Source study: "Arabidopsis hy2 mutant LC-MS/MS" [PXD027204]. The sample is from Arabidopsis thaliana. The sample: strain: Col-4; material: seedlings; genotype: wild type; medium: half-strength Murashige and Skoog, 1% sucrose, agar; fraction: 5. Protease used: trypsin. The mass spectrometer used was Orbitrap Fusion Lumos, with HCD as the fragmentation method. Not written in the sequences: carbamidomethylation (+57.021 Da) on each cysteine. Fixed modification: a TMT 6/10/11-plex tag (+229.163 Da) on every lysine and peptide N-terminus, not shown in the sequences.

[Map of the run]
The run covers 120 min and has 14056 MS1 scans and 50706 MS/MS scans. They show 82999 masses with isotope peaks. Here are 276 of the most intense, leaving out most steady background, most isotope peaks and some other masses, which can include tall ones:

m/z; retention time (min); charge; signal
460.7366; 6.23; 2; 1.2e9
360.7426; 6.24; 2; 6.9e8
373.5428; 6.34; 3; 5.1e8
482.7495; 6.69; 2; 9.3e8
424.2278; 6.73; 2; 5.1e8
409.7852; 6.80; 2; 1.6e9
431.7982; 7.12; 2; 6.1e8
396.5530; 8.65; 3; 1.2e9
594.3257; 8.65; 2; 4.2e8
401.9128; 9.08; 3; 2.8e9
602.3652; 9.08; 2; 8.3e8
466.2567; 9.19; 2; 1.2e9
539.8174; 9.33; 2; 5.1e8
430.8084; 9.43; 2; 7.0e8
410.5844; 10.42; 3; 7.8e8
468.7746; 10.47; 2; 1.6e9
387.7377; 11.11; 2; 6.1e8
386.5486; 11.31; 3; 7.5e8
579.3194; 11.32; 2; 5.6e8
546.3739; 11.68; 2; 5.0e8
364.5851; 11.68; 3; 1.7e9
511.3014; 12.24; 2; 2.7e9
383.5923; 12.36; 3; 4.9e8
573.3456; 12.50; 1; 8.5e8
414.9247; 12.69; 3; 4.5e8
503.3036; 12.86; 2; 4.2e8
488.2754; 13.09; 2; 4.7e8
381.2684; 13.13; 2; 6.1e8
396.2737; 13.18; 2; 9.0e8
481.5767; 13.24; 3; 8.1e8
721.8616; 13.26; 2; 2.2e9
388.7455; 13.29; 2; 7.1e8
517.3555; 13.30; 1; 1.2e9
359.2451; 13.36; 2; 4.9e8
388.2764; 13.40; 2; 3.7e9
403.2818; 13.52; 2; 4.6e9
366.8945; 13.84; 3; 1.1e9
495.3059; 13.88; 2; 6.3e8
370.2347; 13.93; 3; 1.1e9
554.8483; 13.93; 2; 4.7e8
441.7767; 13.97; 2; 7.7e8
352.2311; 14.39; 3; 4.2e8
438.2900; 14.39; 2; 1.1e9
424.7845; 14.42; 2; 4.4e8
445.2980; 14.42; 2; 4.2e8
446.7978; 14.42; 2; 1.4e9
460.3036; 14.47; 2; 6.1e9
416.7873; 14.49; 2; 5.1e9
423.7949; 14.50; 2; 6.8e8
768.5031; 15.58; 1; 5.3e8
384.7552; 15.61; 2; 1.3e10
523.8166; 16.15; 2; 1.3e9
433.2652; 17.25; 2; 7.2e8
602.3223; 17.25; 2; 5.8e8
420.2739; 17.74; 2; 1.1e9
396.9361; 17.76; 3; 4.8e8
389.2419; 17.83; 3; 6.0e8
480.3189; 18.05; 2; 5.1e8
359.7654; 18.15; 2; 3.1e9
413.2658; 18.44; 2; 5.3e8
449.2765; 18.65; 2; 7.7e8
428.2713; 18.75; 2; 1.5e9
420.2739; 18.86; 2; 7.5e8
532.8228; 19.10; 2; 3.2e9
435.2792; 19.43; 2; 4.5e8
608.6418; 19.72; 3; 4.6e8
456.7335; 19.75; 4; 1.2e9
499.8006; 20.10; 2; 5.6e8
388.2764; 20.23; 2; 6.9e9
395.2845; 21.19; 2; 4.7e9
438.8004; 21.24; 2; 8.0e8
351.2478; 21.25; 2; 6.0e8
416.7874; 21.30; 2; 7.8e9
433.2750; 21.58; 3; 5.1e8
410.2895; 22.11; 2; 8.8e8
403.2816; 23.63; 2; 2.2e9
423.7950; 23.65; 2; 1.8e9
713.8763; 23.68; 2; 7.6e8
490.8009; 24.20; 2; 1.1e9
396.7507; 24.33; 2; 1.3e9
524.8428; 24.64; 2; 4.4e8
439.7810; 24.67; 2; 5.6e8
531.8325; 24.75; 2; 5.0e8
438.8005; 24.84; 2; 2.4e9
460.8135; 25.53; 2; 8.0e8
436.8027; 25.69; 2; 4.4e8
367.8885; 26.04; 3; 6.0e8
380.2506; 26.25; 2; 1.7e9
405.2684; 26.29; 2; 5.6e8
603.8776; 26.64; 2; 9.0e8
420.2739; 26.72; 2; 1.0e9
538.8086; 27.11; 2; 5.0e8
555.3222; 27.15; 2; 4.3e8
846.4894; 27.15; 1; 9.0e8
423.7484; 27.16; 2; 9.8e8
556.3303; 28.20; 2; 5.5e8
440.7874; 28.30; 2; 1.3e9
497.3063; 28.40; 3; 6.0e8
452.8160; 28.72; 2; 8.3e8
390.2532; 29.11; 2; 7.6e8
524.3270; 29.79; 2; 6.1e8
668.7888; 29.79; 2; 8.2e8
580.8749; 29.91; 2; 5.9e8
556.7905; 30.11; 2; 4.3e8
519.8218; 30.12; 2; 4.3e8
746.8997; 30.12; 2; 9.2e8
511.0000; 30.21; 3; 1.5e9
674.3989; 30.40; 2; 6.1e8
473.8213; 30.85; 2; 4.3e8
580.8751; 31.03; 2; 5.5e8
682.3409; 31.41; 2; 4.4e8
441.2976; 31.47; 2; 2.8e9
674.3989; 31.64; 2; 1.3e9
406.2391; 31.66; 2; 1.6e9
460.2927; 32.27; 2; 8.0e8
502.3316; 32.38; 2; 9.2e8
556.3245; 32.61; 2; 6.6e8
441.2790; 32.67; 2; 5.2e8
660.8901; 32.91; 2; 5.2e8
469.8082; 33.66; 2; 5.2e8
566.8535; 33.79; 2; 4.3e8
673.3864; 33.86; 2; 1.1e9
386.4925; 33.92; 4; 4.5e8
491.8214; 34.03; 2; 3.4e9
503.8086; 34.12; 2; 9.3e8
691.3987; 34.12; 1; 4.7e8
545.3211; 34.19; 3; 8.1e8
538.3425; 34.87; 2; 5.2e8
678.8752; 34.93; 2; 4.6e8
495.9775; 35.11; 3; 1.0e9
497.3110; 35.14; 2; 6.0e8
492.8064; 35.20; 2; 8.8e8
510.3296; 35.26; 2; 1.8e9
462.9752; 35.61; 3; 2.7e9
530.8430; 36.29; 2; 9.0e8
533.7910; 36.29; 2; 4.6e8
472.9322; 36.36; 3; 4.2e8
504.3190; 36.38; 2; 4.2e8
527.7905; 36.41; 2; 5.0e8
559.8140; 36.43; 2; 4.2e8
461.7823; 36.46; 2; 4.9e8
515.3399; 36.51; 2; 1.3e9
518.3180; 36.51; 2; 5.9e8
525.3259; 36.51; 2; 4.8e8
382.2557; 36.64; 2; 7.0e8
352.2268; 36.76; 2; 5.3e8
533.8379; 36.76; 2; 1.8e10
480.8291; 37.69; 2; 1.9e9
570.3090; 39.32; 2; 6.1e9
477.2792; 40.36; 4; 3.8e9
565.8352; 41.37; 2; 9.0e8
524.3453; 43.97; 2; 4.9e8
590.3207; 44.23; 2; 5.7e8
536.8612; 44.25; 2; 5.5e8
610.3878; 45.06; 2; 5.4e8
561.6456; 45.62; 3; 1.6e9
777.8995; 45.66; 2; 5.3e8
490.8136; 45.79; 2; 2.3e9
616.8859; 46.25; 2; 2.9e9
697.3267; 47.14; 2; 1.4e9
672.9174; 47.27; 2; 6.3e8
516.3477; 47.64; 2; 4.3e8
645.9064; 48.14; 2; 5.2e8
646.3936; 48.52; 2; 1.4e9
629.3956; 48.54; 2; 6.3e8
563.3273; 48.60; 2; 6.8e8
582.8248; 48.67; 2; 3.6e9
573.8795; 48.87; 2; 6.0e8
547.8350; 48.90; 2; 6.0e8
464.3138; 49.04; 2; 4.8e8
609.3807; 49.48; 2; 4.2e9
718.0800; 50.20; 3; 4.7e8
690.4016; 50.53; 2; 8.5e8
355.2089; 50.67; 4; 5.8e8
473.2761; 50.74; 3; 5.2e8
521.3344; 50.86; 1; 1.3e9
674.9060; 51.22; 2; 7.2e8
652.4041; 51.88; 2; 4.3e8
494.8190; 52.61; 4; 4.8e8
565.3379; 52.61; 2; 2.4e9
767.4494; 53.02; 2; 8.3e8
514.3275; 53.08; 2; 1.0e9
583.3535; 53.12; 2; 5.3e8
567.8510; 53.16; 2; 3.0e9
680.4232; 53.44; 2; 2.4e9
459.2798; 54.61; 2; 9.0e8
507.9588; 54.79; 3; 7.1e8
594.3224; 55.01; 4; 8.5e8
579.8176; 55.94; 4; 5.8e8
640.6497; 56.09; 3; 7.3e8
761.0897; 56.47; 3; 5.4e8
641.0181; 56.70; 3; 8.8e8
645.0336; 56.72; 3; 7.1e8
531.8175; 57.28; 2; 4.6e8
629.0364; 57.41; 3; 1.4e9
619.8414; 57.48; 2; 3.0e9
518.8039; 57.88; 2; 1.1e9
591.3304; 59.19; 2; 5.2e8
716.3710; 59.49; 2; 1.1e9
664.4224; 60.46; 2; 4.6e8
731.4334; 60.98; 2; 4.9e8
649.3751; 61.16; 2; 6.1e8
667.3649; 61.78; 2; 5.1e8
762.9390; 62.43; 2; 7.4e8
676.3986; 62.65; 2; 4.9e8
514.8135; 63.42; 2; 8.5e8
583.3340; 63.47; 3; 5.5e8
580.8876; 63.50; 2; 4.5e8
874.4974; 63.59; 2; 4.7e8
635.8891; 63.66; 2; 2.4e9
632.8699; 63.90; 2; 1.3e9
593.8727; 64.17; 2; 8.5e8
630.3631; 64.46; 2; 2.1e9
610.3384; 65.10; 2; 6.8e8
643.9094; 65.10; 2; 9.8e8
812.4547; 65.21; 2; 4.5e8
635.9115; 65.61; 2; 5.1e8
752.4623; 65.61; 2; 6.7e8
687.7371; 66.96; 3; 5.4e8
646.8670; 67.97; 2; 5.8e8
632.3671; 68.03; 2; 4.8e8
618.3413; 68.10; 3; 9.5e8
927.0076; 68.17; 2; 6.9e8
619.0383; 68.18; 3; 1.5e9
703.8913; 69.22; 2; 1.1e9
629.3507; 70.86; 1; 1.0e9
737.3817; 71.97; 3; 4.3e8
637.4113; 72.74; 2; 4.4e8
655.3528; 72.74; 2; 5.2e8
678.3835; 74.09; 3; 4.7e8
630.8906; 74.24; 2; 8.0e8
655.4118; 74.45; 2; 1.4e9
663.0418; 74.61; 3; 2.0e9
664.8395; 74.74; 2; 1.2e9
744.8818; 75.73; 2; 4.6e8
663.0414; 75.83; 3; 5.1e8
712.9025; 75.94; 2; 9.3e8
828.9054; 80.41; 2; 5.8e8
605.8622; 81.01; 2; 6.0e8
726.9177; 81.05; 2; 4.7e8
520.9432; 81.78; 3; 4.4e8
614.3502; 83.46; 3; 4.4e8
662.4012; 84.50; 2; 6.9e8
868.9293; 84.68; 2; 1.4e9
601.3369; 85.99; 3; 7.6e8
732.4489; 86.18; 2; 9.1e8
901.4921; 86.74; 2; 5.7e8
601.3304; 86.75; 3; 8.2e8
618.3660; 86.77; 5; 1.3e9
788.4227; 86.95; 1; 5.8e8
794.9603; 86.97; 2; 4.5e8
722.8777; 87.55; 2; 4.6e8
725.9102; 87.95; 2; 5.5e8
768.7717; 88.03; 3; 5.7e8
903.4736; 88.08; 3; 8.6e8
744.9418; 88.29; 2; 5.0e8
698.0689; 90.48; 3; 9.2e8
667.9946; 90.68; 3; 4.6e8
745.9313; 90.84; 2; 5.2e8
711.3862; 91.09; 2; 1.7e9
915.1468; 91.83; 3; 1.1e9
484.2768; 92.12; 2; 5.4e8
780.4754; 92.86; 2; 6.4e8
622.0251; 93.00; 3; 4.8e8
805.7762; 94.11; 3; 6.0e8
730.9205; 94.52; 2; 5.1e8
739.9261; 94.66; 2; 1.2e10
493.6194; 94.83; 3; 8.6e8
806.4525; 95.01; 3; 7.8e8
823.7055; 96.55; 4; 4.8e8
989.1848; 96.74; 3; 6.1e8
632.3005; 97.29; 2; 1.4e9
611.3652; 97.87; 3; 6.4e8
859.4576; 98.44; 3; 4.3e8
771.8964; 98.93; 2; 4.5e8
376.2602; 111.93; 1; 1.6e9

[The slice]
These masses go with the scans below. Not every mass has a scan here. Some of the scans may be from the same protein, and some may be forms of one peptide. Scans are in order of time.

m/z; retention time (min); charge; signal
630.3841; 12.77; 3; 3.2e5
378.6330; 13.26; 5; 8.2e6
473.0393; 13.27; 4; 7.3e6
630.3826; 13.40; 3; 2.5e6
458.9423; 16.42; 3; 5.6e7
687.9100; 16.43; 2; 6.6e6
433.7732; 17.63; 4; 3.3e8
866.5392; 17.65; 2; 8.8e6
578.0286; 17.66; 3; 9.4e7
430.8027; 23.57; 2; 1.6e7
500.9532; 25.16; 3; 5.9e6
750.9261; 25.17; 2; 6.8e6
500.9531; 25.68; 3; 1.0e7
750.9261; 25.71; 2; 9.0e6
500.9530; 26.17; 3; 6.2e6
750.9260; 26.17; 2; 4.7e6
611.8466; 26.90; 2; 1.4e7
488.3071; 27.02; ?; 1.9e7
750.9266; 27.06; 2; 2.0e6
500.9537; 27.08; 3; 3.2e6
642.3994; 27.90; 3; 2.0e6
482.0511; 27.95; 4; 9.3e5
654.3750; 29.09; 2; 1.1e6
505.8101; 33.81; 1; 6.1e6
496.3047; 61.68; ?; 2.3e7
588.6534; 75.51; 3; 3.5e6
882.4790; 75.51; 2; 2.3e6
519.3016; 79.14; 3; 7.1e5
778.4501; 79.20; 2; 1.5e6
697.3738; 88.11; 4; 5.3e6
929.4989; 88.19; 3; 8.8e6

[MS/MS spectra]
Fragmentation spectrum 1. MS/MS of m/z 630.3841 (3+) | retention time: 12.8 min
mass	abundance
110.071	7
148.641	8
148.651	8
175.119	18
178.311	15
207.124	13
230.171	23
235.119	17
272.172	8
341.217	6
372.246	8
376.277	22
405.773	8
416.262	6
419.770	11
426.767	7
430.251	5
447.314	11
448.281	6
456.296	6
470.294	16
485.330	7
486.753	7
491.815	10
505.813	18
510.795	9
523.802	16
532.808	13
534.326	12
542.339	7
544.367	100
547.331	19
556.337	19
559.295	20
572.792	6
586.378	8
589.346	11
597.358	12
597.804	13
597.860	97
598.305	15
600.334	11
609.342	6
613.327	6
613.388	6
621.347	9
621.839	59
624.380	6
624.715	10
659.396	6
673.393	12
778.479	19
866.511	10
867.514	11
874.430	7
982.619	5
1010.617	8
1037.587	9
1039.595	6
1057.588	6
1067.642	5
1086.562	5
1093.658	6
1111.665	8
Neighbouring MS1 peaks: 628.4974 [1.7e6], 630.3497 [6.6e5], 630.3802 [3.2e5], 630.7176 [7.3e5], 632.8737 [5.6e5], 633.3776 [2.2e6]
Leading candidate: KGGHTATPHPAK
Estimated probability: 99%
Other possibilities: none
Explained peaks: y1 (376.277), y2 (447.314), y3 (544.367), y4++ (341.217), y5 (778.479), b4++ (419.770), b5++ (470.294), b6 (1010.617), b6++ (505.813), b7 (1111.665), b7++ (556.337), b9++ (673.393), b7-H2O (1093.658), b7-H2O++ (547.331), a6 (982.619), precursor-H2O+++ (624.380), immonium H (110.071), whole tag (230.171), precursor-H2O+++ 13C (624.715)

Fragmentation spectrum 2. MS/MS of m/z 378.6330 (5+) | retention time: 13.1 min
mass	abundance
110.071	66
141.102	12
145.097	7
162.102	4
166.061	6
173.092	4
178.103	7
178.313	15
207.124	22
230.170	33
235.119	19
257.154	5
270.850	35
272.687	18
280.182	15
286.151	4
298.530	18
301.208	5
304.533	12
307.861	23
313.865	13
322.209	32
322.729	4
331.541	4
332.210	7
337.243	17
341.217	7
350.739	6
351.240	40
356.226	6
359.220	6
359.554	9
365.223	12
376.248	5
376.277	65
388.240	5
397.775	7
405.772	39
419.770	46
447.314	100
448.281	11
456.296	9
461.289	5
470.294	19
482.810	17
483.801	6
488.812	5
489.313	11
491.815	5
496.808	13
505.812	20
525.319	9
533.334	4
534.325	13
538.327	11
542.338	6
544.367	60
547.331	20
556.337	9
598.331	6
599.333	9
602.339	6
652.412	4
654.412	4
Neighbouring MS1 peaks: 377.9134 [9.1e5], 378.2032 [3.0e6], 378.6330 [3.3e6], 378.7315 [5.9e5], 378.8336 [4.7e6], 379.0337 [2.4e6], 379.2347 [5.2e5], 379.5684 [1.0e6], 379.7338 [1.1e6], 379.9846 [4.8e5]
Same neutral mass as scan 1, at another charge and at about the same time. The peaks in common include that scan's b4++, b5++, b6++, b7++, y1, y2, y3 and y4++.
Leading candidate: KGGHTATPHPAK
Estimated probability: 99%
Other possibilities: none
Explained peaks: y1 (376.277), y2 (447.314), y3 (544.367), y3++ (272.687), y4++ (341.217), b2++ (322.729), b3++ (351.240), b4++ (419.770), b4+++ (280.182), b5++ (470.294), b5+++ (313.865), b6++ (505.812), b7++ (556.337), b5-H2O++ (461.289), b6-H2O++ (496.808), b7-H2O++ (547.331), TA-CO internal (145.097), TA internal (173.092), PH-CO internal (207.124), PH internal (235.119), immonium H (110.071), whole tag (230.170)

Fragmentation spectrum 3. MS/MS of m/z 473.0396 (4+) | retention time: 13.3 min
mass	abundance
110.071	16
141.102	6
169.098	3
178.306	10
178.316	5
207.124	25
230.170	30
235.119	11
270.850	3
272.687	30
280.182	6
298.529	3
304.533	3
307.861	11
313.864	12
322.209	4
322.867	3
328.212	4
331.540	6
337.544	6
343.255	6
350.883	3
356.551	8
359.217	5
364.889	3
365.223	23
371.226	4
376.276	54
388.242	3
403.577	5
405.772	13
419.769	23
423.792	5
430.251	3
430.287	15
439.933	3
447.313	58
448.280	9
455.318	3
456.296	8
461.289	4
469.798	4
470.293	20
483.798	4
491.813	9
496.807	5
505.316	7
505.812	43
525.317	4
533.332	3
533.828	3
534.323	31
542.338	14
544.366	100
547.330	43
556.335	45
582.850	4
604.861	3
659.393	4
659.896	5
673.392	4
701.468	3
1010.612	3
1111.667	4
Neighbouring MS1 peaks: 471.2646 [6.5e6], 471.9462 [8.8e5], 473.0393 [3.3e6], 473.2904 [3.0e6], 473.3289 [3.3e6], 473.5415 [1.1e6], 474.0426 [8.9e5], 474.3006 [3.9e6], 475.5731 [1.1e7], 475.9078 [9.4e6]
Same neutral mass as scan 2, in a different charge state and at about the same time. Shared peaks include scan 2's b5++, b5+++, b6++, b7++, y1, y2, y3 and y3++.
Leading candidate: KGGHTATPHPAK
Estimated probability: 99%
Other possibilities: none
Explained peaks: y1 (376.276), y2 (447.313), y3 (544.366), y3++ (272.687), b3 (701.468), b4++ (419.769), b4+++ (280.182), b5++ (470.293), b5+++ (313.864), b6 (1010.612), b6++ (505.812), b6+++ (337.544), b7 (1111.667), b7++ (556.335), b7+++ (371.226), b8++ (604.861), b8+++ (403.577), b9++ (673.392), y2-NH3 (430.287), b5-H2O++ (461.289), b6-H2O++ (496.807), b7-H2O++ (547.330), PA-CO internal (141.102), PA internal (169.098), PH-CO internal (207.124), PH internal (235.119), immonium H (110.071), whole tag (230.170)

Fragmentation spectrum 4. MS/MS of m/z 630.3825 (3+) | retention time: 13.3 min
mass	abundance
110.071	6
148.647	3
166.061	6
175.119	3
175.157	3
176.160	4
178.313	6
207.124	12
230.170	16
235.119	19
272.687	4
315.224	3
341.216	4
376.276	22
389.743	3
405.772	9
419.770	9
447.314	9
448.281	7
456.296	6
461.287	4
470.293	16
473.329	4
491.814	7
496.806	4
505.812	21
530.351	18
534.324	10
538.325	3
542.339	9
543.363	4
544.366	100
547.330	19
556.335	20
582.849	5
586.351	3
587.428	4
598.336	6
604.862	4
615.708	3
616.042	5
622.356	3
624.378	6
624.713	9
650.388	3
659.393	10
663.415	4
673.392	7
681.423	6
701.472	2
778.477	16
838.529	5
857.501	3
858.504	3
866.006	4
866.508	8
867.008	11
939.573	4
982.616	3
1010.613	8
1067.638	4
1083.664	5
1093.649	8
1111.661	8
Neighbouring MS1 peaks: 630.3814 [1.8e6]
Same neutral mass as scan 2, in a different charge state and at about the same time. The peaks in common include scan 2's b5++, b6++, b7++, y1, y2, y3, y3++ and y4++.
Leading candidate: KGGHTATPHPAK
Estimated probability: 99%
Other possibilities: none
Explained peaks: y1 (376.276), y2 (447.314), y3 (544.366), y3++ (272.687), y4 (681.423), y4++ (341.216), y5 (778.477), y5++ (389.743), b1 (587.428), b3 (701.472), b4 (838.529), b4++ (419.770), b5 (939.573), b5++ (470.293), b6 (1010.613), b6++ (505.812), b7 (1111.661), b7++ (556.335), b8++ (604.862), b9++ (673.392), y4-H2O (663.415), b5-H2O++ (461.287), b6-H2O++ (496.806), b7-H2O (1093.649), b7-H2O++ (547.330), a6 (982.616), a7 (1083.664), precursor-H2O+++ (624.378), precursor-NH3+++ (624.713), PH-CO internal (207.124), PH internal (235.119), immonium H (110.071), whole tag (230.170)

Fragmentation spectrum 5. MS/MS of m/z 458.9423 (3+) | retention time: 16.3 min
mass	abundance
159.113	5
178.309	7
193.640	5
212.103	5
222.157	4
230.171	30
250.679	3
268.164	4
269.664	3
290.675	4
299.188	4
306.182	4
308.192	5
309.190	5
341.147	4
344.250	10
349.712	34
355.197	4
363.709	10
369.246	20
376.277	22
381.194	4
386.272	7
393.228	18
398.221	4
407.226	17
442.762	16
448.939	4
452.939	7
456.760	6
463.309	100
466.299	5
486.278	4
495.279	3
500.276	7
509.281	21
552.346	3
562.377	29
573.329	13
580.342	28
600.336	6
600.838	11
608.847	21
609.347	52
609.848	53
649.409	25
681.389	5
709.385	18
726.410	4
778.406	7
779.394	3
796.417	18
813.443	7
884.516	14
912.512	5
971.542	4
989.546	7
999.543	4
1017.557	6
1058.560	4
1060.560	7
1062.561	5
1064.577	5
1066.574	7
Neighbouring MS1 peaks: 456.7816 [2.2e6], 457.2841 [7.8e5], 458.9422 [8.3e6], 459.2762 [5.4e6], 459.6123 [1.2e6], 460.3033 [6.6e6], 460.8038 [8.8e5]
Leading candidate: RPNESVSK
Estimated probability: 99%
Other possibilities: none
Explained peaks: y1 (376.277), y2 (463.309), y3 (562.377), y4 (649.409), y7 (989.546), y7++ (495.279), b1 (386.272), b1++ (193.640), b3++ (299.188), b4 (726.410), b4++ (363.709), b5 (813.443), b5++ (407.226), b6 (912.512), b6++ (456.760), b7 (999.543), b7++ (500.276), y7-H2O (971.542), b2-NH3 (466.299), b3-NH3 (580.342), b3-NH3++ (290.675), b4-NH3 (709.385), b4-NH3++ (355.197), b5-NH3 (796.417), b5-H2O++ (398.221), a6 (884.516), precursor-H2O+++ (452.939), PN internal (212.103), PNE internal (341.147), whole tag (230.171)

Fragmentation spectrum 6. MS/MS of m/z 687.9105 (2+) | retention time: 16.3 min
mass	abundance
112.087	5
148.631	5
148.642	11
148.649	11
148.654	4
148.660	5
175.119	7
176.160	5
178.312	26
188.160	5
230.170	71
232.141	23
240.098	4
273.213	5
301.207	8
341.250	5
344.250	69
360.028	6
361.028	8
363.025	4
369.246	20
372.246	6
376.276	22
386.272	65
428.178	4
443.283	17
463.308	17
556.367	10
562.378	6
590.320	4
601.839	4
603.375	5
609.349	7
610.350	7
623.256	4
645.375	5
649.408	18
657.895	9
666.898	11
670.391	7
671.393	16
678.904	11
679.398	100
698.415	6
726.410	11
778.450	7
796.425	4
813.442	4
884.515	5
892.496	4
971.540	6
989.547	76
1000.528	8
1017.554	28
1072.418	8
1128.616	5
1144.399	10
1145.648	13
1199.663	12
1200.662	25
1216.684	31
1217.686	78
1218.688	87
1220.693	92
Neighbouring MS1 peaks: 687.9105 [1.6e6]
Same neutral mass as scan 5, at another charge and at about the same time. Recurring here: scan 5's b1, b4, b5, y1, y2, y3, y4 and y7.
Leading candidate: RPNESVSK
Estimated probability: 99%
Other possibilities: none
Explained peaks: y1 (376.276), y2 (463.308), y3 (562.378), y4 (649.408), y5 (778.450), y6 (892.496), y7 (989.547), b1 (386.272), b4 (726.410), b5 (813.442), y7-H2O (971.540), a4 (698.415), precursor-H2O++ (678.904), precursor-NH3++ (679.398), PNES internal (428.178), immonium R-NH3 (112.087), whole tag (230.170)

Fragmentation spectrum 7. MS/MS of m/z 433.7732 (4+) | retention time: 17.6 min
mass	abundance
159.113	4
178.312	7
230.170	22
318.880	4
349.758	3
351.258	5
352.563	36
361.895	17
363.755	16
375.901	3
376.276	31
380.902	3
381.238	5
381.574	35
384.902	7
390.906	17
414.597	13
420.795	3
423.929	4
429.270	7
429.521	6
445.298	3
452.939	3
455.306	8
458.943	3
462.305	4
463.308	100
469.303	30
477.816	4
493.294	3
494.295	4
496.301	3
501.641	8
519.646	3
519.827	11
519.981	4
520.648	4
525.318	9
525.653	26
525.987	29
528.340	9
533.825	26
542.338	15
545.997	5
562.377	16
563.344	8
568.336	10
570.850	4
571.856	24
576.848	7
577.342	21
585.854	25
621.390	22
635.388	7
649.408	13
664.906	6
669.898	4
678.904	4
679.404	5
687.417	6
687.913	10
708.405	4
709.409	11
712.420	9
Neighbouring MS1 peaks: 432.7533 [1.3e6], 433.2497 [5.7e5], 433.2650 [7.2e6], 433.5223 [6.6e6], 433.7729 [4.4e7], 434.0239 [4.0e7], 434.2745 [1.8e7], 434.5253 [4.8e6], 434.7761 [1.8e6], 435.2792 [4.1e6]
Compared with scan 6, this peptide measures about 357.26 Da heavier. Shared peaks include that scan's y1, y2, y3 and y4.
Leading candidate: KRPNESVSK
Estimated probability: 99%
Other possibilities: none
Explained peaks: y1 (376.276), y2 (463.308), y3 (562.377), y4 (649.408), b3++ (420.795), b4++ (477.816), b4+++ (318.880), b5++ (542.338), b5+++ (361.895), b6++ (585.854), b6+++ (390.906), b7++ (635.388), b7+++ (423.929), b8++ (678.904), b8+++ (452.939), y2-H2O (445.298), b2-NH3++ (363.755), b4-NH3++ (469.303), b5-NH3++ (533.825), b6-H2O++ (576.848), b6-NH3++ (577.342), b8-H2O++ (669.898), precursor-H2O++++ (429.270), precursor-NH3++++ (429.521), whole tag (230.170), b8++ 13C (679.404)

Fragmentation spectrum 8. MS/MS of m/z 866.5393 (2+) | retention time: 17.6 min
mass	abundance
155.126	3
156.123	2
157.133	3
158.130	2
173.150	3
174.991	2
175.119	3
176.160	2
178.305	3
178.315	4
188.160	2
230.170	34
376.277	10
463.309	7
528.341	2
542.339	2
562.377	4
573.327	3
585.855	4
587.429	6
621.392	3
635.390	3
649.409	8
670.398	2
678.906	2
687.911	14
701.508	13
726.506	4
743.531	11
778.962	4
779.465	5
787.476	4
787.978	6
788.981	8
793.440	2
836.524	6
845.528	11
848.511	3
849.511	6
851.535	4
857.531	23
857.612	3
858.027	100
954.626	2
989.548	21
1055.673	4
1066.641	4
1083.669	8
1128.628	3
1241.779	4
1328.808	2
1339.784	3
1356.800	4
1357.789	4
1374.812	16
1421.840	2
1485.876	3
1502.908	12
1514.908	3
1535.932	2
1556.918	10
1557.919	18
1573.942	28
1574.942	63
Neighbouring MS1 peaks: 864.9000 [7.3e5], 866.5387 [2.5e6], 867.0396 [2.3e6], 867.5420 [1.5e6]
Same neutral mass as scan 7, in a different charge state and at about the same time. The peaks in common include scan 7's b5++, b6++, b7++, b8++, y1, y2, y3 and y4.
Leading candidate: KRPNESVSK
Estimated probability: 99%
Other possibilities: none
Explained peaks: y1 (376.277), y2 (463.309), y3 (562.377), y4 (649.409), y7 (989.548), y8++ (573.327), b1 (587.429), b2 (743.531), b4 (954.626), b5 (1083.669), b5++ (542.339), b6++ (585.855), b7++ (635.390), b8 (1356.800), b8++ (678.906), y8-NH3 (1128.628), b2-NH3 (726.506), b5-NH3 (1066.641), b8-NH3 (1339.784), b8-NH3++ (670.398), a5 (1055.673), a8 (1328.808), precursor-H2O++ (857.531), precursor-NH3++ (858.027), whole tag (230.170)

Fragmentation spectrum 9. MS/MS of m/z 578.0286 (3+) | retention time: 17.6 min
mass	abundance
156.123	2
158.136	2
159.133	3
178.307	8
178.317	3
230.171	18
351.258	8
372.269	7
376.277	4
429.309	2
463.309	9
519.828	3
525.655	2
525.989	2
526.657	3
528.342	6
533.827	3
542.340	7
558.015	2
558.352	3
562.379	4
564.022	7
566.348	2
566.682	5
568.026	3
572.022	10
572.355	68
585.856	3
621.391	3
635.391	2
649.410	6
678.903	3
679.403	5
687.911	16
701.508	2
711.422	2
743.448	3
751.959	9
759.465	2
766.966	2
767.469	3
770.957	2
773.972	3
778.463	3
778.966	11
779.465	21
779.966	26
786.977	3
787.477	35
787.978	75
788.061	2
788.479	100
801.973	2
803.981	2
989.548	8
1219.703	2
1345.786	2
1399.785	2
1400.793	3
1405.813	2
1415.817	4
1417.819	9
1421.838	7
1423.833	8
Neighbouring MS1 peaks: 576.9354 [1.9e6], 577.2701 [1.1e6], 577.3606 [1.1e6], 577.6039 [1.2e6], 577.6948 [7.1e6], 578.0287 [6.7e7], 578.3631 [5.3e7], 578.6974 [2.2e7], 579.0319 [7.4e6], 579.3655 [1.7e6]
Same neutral mass as scan 8, at another charge and at about the same time. Recurring here: that scan's b6++, b7++, b8++, y1, y2, y3, y4 and y7.
Leading candidate: KRPNESVSK
Estimated probability: 99%
Other possibilities: none
Explained peaks: y1 (376.277), y2 (463.309), y3 (562.379), y4 (649.410), y7 (989.548), b2++ (372.269), b5++ (542.340), b6++ (585.856), b7++ (635.391), b8++ (678.903), b5-NH3++ (533.827), precursor-H2O+++ (572.022), precursor-NH3+++ (572.355), whole tag (230.171), b8++ 13C (679.403)

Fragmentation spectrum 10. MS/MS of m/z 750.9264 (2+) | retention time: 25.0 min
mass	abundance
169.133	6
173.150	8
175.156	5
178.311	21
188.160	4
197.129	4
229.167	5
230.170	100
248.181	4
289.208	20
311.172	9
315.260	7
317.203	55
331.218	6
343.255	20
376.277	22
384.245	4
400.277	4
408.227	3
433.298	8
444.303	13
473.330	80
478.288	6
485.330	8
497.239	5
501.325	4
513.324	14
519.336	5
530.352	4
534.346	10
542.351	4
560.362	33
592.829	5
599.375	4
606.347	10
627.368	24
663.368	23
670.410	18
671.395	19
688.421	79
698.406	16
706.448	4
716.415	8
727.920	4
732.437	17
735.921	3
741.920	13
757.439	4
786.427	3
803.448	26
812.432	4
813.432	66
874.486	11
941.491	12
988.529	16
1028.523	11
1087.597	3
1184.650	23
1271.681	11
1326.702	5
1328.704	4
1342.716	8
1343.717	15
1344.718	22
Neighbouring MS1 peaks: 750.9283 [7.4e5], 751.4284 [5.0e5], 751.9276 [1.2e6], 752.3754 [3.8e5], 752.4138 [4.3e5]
Leading candidate: SPVNAN[+0.9840]QSPK
Estimated probability: 99%
Other possibilities: none
Explained peaks: y1 (376.277), y2 (473.330), y3 (560.362), y4 (688.421), y5 (803.448), y6 (874.486), y7 (988.529), y8 (1087.597), y9 (1184.650), y9++ (592.829), b1 (317.203), b3 (513.324), b4 (627.368), b5 (698.406), b6 (813.432), b7 (941.491), b8 (1028.523), y3-H2O (542.351), y4-H2O (670.410), y4-NH3 (671.395), y5-NH3 (786.427), a1 (289.208), a3 (485.330), a4 (599.375), precursor-H2O++ (741.920), PV-CO internal (169.133), PV internal (197.129), PVN internal (311.172), PVNAN[+0.9840] internal (497.239), whole tag (230.170)

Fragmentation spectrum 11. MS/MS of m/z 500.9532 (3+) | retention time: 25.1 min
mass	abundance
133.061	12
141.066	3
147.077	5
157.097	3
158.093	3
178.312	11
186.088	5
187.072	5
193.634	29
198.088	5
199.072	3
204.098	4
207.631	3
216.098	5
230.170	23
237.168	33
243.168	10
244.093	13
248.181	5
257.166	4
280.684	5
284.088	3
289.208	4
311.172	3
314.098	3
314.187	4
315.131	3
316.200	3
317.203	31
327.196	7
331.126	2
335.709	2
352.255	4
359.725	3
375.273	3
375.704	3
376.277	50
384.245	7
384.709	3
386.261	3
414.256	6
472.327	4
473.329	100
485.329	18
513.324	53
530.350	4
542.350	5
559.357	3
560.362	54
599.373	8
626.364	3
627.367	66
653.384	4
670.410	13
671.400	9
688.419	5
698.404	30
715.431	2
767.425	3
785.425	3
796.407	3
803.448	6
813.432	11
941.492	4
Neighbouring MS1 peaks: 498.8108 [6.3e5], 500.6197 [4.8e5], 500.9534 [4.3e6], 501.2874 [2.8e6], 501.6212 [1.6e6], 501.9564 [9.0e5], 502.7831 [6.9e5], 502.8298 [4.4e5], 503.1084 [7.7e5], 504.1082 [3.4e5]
Same neutral mass as scan 10, in a different charge state and at about the same time. Shared peaks include that scan's b5, b6, b7, y1, y2, y3, y4 and y5.
Leading candidate: SPVNAN[+0.9840]QSPK
Estimated probability: 99%
Other possibilities: none
Explained peaks: y1 (376.277), y2 (473.329), y2++ (237.168), y3 (560.362), y3++ (280.684), y4 (688.419), y5 (803.448), b1 (317.203), b2 (414.256), b3 (513.324), b4 (627.367), b5 (698.404), b6 (813.432), b7 (941.492), y3-H2O (542.350), y4-H2O (670.410), y4-NH3 (671.400), y4-H2O++ (335.709), b6-NH3 (796.407), a1 (289.208), a2 (386.261), a3 (485.329), a4 (599.373), NA-CO internal (158.093), NA internal (186.088), AN[+0.9840] internal (187.072), QS-H2O internal (198.088), QS internal (216.098), N[+0.9840]Q internal (244.093), PVN internal (311.172), AN[+0.9840]Q internal (315.131), N[+0.9840]QS internal (331.126), whole tag (230.170)

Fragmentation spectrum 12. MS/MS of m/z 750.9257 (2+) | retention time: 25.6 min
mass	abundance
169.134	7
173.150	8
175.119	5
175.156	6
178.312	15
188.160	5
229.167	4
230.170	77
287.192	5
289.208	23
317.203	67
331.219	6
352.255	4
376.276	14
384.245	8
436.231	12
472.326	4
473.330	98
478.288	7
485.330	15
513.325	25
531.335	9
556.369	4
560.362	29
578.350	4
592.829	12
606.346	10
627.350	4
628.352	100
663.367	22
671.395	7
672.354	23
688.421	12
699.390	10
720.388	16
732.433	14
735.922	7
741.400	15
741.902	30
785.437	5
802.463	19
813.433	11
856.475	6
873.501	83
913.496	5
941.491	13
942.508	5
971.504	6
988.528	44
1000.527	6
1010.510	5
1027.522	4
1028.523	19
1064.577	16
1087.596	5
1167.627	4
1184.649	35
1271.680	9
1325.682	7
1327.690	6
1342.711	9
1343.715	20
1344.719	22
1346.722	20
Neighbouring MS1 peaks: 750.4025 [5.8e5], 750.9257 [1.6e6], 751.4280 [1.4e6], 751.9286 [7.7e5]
The same neutral mass as scan 11, at another charge and at about the same time. A modification may sit on another residue here, which would move the fragments between the two sites. Recurring here: that scan's b1, b3, b6, b7, y1, y2, y3 and y4.
Leading candidate: SPVN[+0.9840]ANQSPK
Estimated probability: 99%
Other possibilities: none
Explained peaks: y1 (376.276), y2 (473.330), y3 (560.362), y4 (688.421), y5 (802.463), y6 (873.501), y7 (988.528), y8 (1087.596), y9 (1184.649), y9++ (592.829), b1 (317.203), b3 (513.325), b4 (628.352), b5 (699.390), b6 (813.433), b7 (941.491), b8 (1028.523), y4-NH3 (671.395), y5-NH3 (785.437), y6-NH3 (856.475), y7-NH3 (971.504), y9-NH3 (1167.627), b8-H2O (1010.510), a1 (289.208), a3 (485.330), a7 (913.496), a8 (1000.527), whole tag (230.170)

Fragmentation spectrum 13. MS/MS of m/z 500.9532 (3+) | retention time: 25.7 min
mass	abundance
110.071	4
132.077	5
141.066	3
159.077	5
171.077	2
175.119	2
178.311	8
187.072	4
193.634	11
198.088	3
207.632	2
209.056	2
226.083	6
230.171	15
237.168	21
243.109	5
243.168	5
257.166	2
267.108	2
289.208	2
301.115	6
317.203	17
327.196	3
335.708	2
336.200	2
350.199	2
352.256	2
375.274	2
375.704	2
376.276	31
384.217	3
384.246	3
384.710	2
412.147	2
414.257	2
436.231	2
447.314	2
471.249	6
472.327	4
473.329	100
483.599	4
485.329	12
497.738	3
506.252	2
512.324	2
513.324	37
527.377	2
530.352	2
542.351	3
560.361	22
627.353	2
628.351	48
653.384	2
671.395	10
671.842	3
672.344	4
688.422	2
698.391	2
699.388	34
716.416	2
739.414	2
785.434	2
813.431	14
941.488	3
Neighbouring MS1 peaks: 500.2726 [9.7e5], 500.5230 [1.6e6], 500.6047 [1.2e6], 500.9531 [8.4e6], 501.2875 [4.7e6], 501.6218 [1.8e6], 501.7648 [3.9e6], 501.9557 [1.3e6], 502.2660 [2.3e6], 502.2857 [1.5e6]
Same precursor as scan 11. A modification may sit on another residue here, which would move the fragments between the two sites. Recurring here: that scan's b3, b6, b7, y1, y2, y2++, y3 and y4.
Leading candidate: SPVN[+0.9840]ANQSPK
Estimated probability: 99%
Other possibilities: none
Explained peaks: y1 (376.276), y2 (473.329), y2++ (237.168), y3 (560.361), y4 (688.422), b1 (317.203), b2 (414.257), b3 (513.324), b4 (628.351), b5 (699.388), b6 (813.431), b7 (941.488), y3-H2O (542.351), y4-NH3 (671.395), y4-H2O++ (335.708), y4-NH3++ (336.200), y5-NH3 (785.434), a1 (289.208), a3 (485.329), N[+0.9840]A-CO internal (159.077), N[+0.9840]A internal (187.072), NQ internal (243.109), N[+0.9840]AN internal (301.115), whole tag (230.171)

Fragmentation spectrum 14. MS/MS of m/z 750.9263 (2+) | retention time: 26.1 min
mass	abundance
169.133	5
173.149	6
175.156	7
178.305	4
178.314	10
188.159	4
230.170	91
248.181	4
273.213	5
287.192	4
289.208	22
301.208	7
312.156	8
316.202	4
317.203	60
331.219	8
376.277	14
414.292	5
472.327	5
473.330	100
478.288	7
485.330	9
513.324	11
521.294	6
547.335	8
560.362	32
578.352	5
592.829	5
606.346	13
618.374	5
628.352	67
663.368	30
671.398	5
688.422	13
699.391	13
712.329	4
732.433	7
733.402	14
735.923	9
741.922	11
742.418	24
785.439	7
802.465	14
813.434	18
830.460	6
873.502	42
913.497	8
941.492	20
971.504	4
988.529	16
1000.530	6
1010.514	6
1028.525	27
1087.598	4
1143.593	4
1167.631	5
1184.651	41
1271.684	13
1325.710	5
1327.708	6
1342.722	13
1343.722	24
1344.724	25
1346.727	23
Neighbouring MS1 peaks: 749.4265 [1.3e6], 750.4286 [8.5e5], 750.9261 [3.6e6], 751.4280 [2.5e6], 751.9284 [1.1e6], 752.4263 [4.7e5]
The same precursor as scan 10. A modification may sit on another residue here, which would move the fragments between the two sites. Shared peaks include that scan's y1, y2, y3, y4, y7, y8, y9 and y9++.
Leading candidate: SPVN[+0.9840]ANQSPK
Estimated probability: 99%
Other possibilities: none
Explained peaks: y1 (376.277), y2 (473.330), y3 (560.362), y4 (688.422), y5 (802.465), y6 (873.502), y7 (988.529), y8 (1087.598), y9 (1184.651), y9++ (592.829), b1 (317.203), b3 (513.324), b4 (628.352), b5 (699.391), b6 (813.434), b7 (941.492), b8 (1028.525), y4-NH3 (671.398), y5-NH3 (785.439), y7-NH3 (971.504), y9-NH3 (1167.631), b8-H2O (1010.514), a1 (289.208), a3 (485.330), a7 (913.497), a8 (1000.530), precursor-H2O++ (741.922), precursor-NH3++ (742.418), PVN[+0.9840] internal (312.156), whole tag (230.170)

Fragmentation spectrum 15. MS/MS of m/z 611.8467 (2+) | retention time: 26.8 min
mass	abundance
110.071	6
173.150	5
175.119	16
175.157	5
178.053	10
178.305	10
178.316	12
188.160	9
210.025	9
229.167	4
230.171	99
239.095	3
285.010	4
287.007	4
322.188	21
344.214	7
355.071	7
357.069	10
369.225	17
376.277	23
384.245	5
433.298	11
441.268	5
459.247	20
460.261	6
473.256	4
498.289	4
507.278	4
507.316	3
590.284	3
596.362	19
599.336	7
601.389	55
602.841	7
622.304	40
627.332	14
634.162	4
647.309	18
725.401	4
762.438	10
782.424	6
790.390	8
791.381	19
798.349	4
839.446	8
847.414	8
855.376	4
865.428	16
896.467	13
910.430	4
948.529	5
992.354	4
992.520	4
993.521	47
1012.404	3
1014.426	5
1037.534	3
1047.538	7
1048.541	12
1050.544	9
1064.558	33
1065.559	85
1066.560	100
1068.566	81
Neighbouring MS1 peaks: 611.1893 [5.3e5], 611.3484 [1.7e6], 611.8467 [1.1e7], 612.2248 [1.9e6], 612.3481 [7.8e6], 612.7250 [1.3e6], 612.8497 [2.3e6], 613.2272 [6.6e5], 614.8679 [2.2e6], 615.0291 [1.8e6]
Leading candidate: PGGGEYGK
Estimated probability: 90%
Other possibilities: none
Explained peaks: y1 (376.277), y2 (433.298), y3 (596.362), y4 (725.401), y5 (782.424), y6 (839.446), y7 (896.467), b2 (384.245), b3 (441.268), b4 (498.289), b5 (627.332), b6 (790.390), b7 (847.414), a5 (599.336), precursor-H2O++ (602.841), whole tag (230.171)

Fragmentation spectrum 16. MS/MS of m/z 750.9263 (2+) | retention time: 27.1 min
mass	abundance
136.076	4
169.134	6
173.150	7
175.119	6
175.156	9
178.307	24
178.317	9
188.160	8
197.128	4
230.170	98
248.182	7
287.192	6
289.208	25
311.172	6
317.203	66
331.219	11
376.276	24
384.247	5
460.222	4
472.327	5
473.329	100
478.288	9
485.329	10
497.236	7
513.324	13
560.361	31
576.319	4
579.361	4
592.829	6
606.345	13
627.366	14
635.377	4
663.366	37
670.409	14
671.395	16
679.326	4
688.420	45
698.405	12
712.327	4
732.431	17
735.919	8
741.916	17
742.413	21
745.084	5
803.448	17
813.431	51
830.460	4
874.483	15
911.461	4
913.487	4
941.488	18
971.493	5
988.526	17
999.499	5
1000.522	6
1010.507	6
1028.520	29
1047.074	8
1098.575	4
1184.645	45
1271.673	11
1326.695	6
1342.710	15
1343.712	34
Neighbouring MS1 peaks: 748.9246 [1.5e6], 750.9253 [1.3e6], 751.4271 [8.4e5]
The same precursor as scan 14. A modification may sit on another residue here, which would move the fragments between the two sites. Shared peaks include scan 14's b8, y1, y2, y3, y4, y7, y9 and y9++.
Leading candidate: SPVNAN[+0.9840]QSPK
Estimated probability: 99%
Other possibilities: none
Explained peaks: y1 (376.276), y2 (473.329), y3 (560.361), y4 (688.420), y5 (803.448), y6 (874.483), y7 (988.526), y9 (1184.645), y9++ (592.829), b1 (317.203), b3 (513.324), b4 (627.366), b5 (698.405), b6 (813.431), b7 (941.488), b8 (1028.520), y4-H2O (670.409), y4-NH3 (671.395), y7-NH3 (971.493), b8-H2O (1010.507), a1 (289.208), a3 (485.329), a8 (1000.522), precursor-H2O++ (741.916), precursor-NH3++ (742.413), PV-CO internal (169.134), PV internal (197.128), PVN internal (311.172), PVNAN[+0.9840] internal (497.236), whole tag (230.170)

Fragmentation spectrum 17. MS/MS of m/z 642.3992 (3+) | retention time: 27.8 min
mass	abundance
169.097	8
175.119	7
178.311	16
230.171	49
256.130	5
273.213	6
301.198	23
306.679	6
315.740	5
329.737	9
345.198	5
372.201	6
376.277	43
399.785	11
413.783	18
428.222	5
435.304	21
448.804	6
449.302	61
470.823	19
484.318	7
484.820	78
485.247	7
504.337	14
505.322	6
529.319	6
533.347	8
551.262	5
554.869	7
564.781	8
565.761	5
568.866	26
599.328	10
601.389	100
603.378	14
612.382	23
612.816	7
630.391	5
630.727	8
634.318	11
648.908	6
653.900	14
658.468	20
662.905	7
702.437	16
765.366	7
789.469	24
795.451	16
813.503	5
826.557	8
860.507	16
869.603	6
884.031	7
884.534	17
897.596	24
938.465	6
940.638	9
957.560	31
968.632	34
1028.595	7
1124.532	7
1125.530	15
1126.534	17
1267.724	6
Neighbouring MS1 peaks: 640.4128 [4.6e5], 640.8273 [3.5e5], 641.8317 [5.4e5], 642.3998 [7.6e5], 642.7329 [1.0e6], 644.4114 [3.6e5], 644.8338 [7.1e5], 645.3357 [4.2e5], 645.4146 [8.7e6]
Leading candidate: AKPAAAPASTPQK
Estimated probability: 99%
Other possibilities: none
Explained peaks: y1 (376.277), y2 (504.337), y3 (601.389), y3++ (301.198), y4 (702.437), y5 (789.469), y6 (860.507), y7 (957.560), y8 (1028.595), y11 (1267.724), b2 (658.468), b2++ (329.737), b4 (826.557), b4++ (413.783), b5 (897.596), b5++ (449.302), b6 (968.632), b6++ (484.820), b7++ (533.347), b8++ (568.866), b9++ (612.382), b10++ (662.905), b9-H2O++ (603.378), b10-H2O++ (653.900), a1 (273.213), a5 (869.603), a6 (940.638), PA internal (169.097), PAS internal (256.130), whole tag (230.171)

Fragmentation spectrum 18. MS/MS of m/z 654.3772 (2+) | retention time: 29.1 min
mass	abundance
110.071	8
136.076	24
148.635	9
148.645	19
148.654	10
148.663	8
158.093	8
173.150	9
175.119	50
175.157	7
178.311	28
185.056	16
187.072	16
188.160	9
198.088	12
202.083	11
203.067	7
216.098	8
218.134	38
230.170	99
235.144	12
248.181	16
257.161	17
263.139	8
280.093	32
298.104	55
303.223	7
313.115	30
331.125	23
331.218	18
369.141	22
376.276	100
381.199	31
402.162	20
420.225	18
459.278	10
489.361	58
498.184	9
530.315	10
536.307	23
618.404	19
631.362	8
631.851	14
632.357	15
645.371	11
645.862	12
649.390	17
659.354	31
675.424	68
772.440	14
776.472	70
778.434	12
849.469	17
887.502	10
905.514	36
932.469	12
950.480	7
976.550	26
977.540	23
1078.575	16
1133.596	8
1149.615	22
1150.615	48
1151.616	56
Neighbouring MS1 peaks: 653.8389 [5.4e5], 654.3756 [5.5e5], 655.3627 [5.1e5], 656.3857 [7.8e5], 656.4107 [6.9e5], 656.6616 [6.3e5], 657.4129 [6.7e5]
Leading candidate: TQAEICK
Estimated probability: 99%
Other possibilities: none
Explained peaks: y1 (376.276), y2 (536.307), y3 (649.390), y4 (778.434), y5 (849.469), y6 (977.540), b1 (331.218), b2 (459.278), b3 (530.315), b4 (659.354), b5 (772.440), b6 (932.469), y3-NH3 (632.357), a1 (303.223), a4 (631.362), precursor-H2O++ (645.371), precursor-NH3++ (645.862), whole tag (230.170)

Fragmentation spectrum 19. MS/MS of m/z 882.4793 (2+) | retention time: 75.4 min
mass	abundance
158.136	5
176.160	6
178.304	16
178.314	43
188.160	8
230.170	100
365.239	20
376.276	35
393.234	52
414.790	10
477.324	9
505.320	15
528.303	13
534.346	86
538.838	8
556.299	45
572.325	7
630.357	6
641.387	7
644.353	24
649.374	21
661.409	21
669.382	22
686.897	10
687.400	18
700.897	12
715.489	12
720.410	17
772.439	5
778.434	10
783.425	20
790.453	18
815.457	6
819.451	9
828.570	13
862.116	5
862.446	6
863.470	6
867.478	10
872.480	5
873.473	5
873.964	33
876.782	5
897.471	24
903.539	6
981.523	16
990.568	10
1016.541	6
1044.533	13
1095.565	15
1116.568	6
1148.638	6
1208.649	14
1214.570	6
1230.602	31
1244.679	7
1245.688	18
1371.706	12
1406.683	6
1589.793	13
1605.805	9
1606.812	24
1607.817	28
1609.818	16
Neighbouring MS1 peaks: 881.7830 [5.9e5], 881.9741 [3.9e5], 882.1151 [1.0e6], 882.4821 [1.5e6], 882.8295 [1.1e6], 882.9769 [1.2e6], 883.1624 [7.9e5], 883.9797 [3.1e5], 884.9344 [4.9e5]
Leading candidate: YYLNNFADGTK
Estimated probability: 90%
Other possibilities: none
Explained peaks: y1 (376.276), y2 (477.324), y3 (534.346), y4 (649.374), y5 (720.410), y6 (867.478), y7 (981.523), y8 (1095.565), y9 (1208.649), y10 (1371.706), b1 (393.234), b2 (556.299), b3 (669.382), b4 (783.425), b5 (897.471), b6 (1044.533), b8 (1230.602), a1 (365.239), a2 (528.303), a3 (641.387), a6 (1016.541), precursor-H2O++ (873.473), precursor-NH3++ (873.964), whole tag (230.170)

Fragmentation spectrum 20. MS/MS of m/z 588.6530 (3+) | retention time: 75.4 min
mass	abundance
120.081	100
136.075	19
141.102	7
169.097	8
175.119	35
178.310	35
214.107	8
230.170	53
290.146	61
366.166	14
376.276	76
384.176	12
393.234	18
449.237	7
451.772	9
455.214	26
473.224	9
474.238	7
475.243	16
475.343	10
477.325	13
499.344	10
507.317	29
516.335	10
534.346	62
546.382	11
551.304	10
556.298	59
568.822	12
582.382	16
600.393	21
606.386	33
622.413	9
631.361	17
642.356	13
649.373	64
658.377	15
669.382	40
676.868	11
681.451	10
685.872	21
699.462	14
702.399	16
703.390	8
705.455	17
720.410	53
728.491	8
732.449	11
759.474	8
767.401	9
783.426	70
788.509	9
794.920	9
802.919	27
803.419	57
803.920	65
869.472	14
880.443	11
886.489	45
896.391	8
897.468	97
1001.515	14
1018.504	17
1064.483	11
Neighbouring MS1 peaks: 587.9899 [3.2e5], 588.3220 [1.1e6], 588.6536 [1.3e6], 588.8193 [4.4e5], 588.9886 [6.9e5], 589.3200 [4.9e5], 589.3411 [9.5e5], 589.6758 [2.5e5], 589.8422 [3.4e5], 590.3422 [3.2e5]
The same neutral mass as scan 19, at another charge and at about the same time. Shared peaks include scan 19's b3, b4, b5, y1, y2, y3, y4 and y5.
Leading candidate: YYLNNFADGTK
Estimated probability: 99%
Other possibilities: none
Explained peaks: y1 (376.276), y2 (477.325), y3 (534.346), y4 (649.373), y5 (720.410), b1 (393.234), b2 (556.298), b3 (669.382), b4 (783.426), b5 (897.468), y3-H2O (516.335), y4-H2O (631.361), y5-H2O (702.399), y5-NH3 (703.390), b5-NH3 (880.443), a5 (869.472), immonium F (120.081), immonium Y (136.075), whole tag (230.170)

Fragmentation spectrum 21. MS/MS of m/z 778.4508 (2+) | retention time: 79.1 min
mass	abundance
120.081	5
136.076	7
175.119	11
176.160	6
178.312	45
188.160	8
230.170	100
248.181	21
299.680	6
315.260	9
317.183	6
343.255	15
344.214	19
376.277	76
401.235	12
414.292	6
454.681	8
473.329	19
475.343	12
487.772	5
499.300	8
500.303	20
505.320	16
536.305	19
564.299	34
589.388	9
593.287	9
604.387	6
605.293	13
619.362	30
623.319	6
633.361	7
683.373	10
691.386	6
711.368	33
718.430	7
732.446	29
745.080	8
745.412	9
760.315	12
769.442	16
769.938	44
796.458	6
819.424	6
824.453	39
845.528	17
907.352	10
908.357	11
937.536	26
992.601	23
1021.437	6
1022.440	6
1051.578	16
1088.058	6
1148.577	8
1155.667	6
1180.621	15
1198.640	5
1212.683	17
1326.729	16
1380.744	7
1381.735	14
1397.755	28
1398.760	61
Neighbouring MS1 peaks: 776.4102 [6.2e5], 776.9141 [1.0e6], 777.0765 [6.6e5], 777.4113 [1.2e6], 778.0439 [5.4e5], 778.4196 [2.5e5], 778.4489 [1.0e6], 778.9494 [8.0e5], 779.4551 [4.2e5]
Leading candidate: NGYFLLNEK
Estimated probability: 99%
Other possibilities: none
Explained peaks: y1 (376.277), y2 (505.320), y3 (619.362), y4 (732.446), y5 (845.528), y6 (992.601), y7 (1155.667), y8 (1212.683), b1 (344.214), b2 (401.235), b3 (564.299), b4 (711.368), b5 (824.453), b6 (937.536), b7 (1051.578), b8 (1180.621), a3 (536.305), a4 (683.373), a5 (796.458), precursor-H2O++ (769.442), precursor-NH3++ (769.938), immonium F (120.081), immonium Y (136.076), whole tag (230.170)

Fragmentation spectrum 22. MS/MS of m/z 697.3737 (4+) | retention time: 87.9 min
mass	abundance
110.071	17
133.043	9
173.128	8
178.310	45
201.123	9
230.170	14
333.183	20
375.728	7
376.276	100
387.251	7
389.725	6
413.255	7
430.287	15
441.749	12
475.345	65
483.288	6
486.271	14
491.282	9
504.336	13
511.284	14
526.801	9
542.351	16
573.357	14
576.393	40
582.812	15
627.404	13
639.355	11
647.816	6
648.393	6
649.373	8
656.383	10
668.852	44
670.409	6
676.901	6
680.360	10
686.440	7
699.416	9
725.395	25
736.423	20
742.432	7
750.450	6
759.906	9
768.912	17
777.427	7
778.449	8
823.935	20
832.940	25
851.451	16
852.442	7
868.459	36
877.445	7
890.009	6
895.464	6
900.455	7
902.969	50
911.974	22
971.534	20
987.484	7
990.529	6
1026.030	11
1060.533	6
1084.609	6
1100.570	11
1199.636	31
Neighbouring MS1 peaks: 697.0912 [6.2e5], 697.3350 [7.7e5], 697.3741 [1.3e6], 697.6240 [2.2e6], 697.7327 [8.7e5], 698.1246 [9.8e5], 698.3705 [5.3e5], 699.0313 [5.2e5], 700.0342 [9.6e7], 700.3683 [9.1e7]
Leading candidate: VTPEEDSLVHISQASLDCTVK
Estimated probability: 99%
Other possibilities: none
Explained peaks: y1 (376.276), y2 (475.345), y3 (576.393), y4 (736.423), y5 (851.451), b2 (430.287), b4 (656.383), b6 (900.455), b7 (987.484), b8 (1100.570), b9 (1199.636), b10++ (668.852), b11++ (725.395), b12++ (768.912), b13++ (832.940), b14++ (868.459), b15++ (911.974), b17++ (1026.030), b12-H2O++ (759.906), b13-H2O++ (823.935), b15-H2O++ (902.969), SL-CO internal (173.128), SL internal (201.123), immonium H (110.071), immonium C(cam) (133.043), whole tag (230.170)

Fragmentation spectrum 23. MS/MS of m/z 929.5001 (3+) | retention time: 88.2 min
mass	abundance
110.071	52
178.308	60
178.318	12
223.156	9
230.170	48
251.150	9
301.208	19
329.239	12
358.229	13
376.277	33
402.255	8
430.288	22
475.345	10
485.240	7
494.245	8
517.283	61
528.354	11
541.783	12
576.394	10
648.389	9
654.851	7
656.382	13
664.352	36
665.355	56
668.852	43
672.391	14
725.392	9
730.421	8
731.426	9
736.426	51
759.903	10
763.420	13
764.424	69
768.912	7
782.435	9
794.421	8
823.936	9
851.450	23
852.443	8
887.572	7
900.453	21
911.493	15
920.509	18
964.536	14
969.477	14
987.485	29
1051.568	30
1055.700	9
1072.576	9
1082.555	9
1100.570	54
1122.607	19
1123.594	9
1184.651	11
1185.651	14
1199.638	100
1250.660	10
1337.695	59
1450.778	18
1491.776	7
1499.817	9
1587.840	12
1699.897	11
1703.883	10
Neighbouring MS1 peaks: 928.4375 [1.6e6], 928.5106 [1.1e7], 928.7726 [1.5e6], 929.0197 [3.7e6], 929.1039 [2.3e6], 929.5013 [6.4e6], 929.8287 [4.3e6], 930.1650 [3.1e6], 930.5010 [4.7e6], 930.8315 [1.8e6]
The same neutral mass as scan 22, in a different charge state and at about the same time. Shared peaks include scan 22's b10++, b11++, b12++, y1, y2, y3, y4 and y5.
Leading candidate: VTPEEDSLVHISQASLDCTVK
Estimated probability: 90%
Other possibilities: none
Explained peaks: y1 (376.277), y2 (475.345), y3 (576.394), y4 (736.426), y5 (851.450), y6 (964.536), y7 (1051.568), y8 (1122.607), y9 (1250.660), y10 (1337.695), y11 (1450.778), y12 (1587.840), y12++ (794.421), b1 (329.239), b2 (430.288), b4 (656.382), b6 (900.453), b7 (987.485), b8 (1100.570), b9 (1199.638), b10++ (668.852), b11++ (725.392), b12++ (768.912), y7-H2O++ (517.283), b7-H2O (969.477), b8-H2O (1082.555), b12-H2O++ (759.903), b13-H2O++ (823.936), a8 (1072.576), HI-CO internal (223.156), HI internal (251.150), immonium H (110.071), whole tag (230.170)

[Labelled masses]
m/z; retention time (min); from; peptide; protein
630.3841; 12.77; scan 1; KGGHTATPHPAK; HDT2
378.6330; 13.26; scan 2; KGGHTATPHPAK; HDT2
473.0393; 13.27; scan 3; KGGHTATPHPAK; HDT2
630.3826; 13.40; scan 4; KGGHTATPHPAK; HDT2
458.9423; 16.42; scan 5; RPNESVSK; HDT2
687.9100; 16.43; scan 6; RPNESVSK; HDT2
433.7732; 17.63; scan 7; KRPNESVSK; HDT2
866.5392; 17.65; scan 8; KRPNESVSK; HDT2
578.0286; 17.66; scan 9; KRPNESVSK; HDT2
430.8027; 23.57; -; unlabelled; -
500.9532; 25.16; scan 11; SPVNAN[+0.9840]QSPK; HDT2
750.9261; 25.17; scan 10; SPVNAN[+0.9840]QSPK; HDT2
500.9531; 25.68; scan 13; SPVN[+0.9840]ANQSPK; HDT2
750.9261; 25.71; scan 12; SPVN[+0.9840]ANQSPK; HDT2
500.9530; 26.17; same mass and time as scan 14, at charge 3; SPVN[+0.9840]ANQSPK; HDT2
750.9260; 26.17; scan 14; SPVN[+0.9840]ANQSPK; HDT2
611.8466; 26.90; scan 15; PGGGEYGK; ACO2
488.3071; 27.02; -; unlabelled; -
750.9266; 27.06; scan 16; SPVNAN[+0.9840]QSPK; HDT2
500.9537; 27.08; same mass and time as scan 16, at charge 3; SPVNAN[+0.9840]QSPK; HDT2
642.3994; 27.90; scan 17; AKPAAAPASTPQK; HDT2
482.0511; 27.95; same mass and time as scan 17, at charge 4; AKPAAAPASTPQK; HDT2
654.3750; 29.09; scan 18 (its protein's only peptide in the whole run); TQAEICK; PBRP1 (rests on one peptide)
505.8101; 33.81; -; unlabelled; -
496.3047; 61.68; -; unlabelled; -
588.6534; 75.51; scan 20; YYLNNFADGTK; SAC6 (or a close relative)
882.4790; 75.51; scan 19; YYLNNFADGTK; SAC6 (or a close relative)
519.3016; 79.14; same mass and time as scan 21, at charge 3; NGYFLLNEK; SAC6 (or a close relative)
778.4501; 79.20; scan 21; NGYFLLNEK; SAC6 (or a close relative)
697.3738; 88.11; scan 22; VTPEEDSLVHISQASLDCTVK; HDT2
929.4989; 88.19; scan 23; VTPEEDSLVHISQASLDCTVK; HDT2

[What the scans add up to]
- Scans 1, 2, 3, 4, 5, 6, 7, 8, 9, 10, 11, 12, 13, 14, 16, 17, 22 and 23: 6 peptides of Histone deacetylase HDT2 (HDT2, Q56WH4). These scans cover residues 16-36, 209-217, 225-237, 243-254 and 259-268 of its 306 residues.
- Scans 19, 20 and 21: 2 peptides of Phosphoinositide phosphatase SAC6 (SAC6, Q7X911). These scans cover residues 371-379 and 486-496 of its 593 residues. Each could also come from a close relative.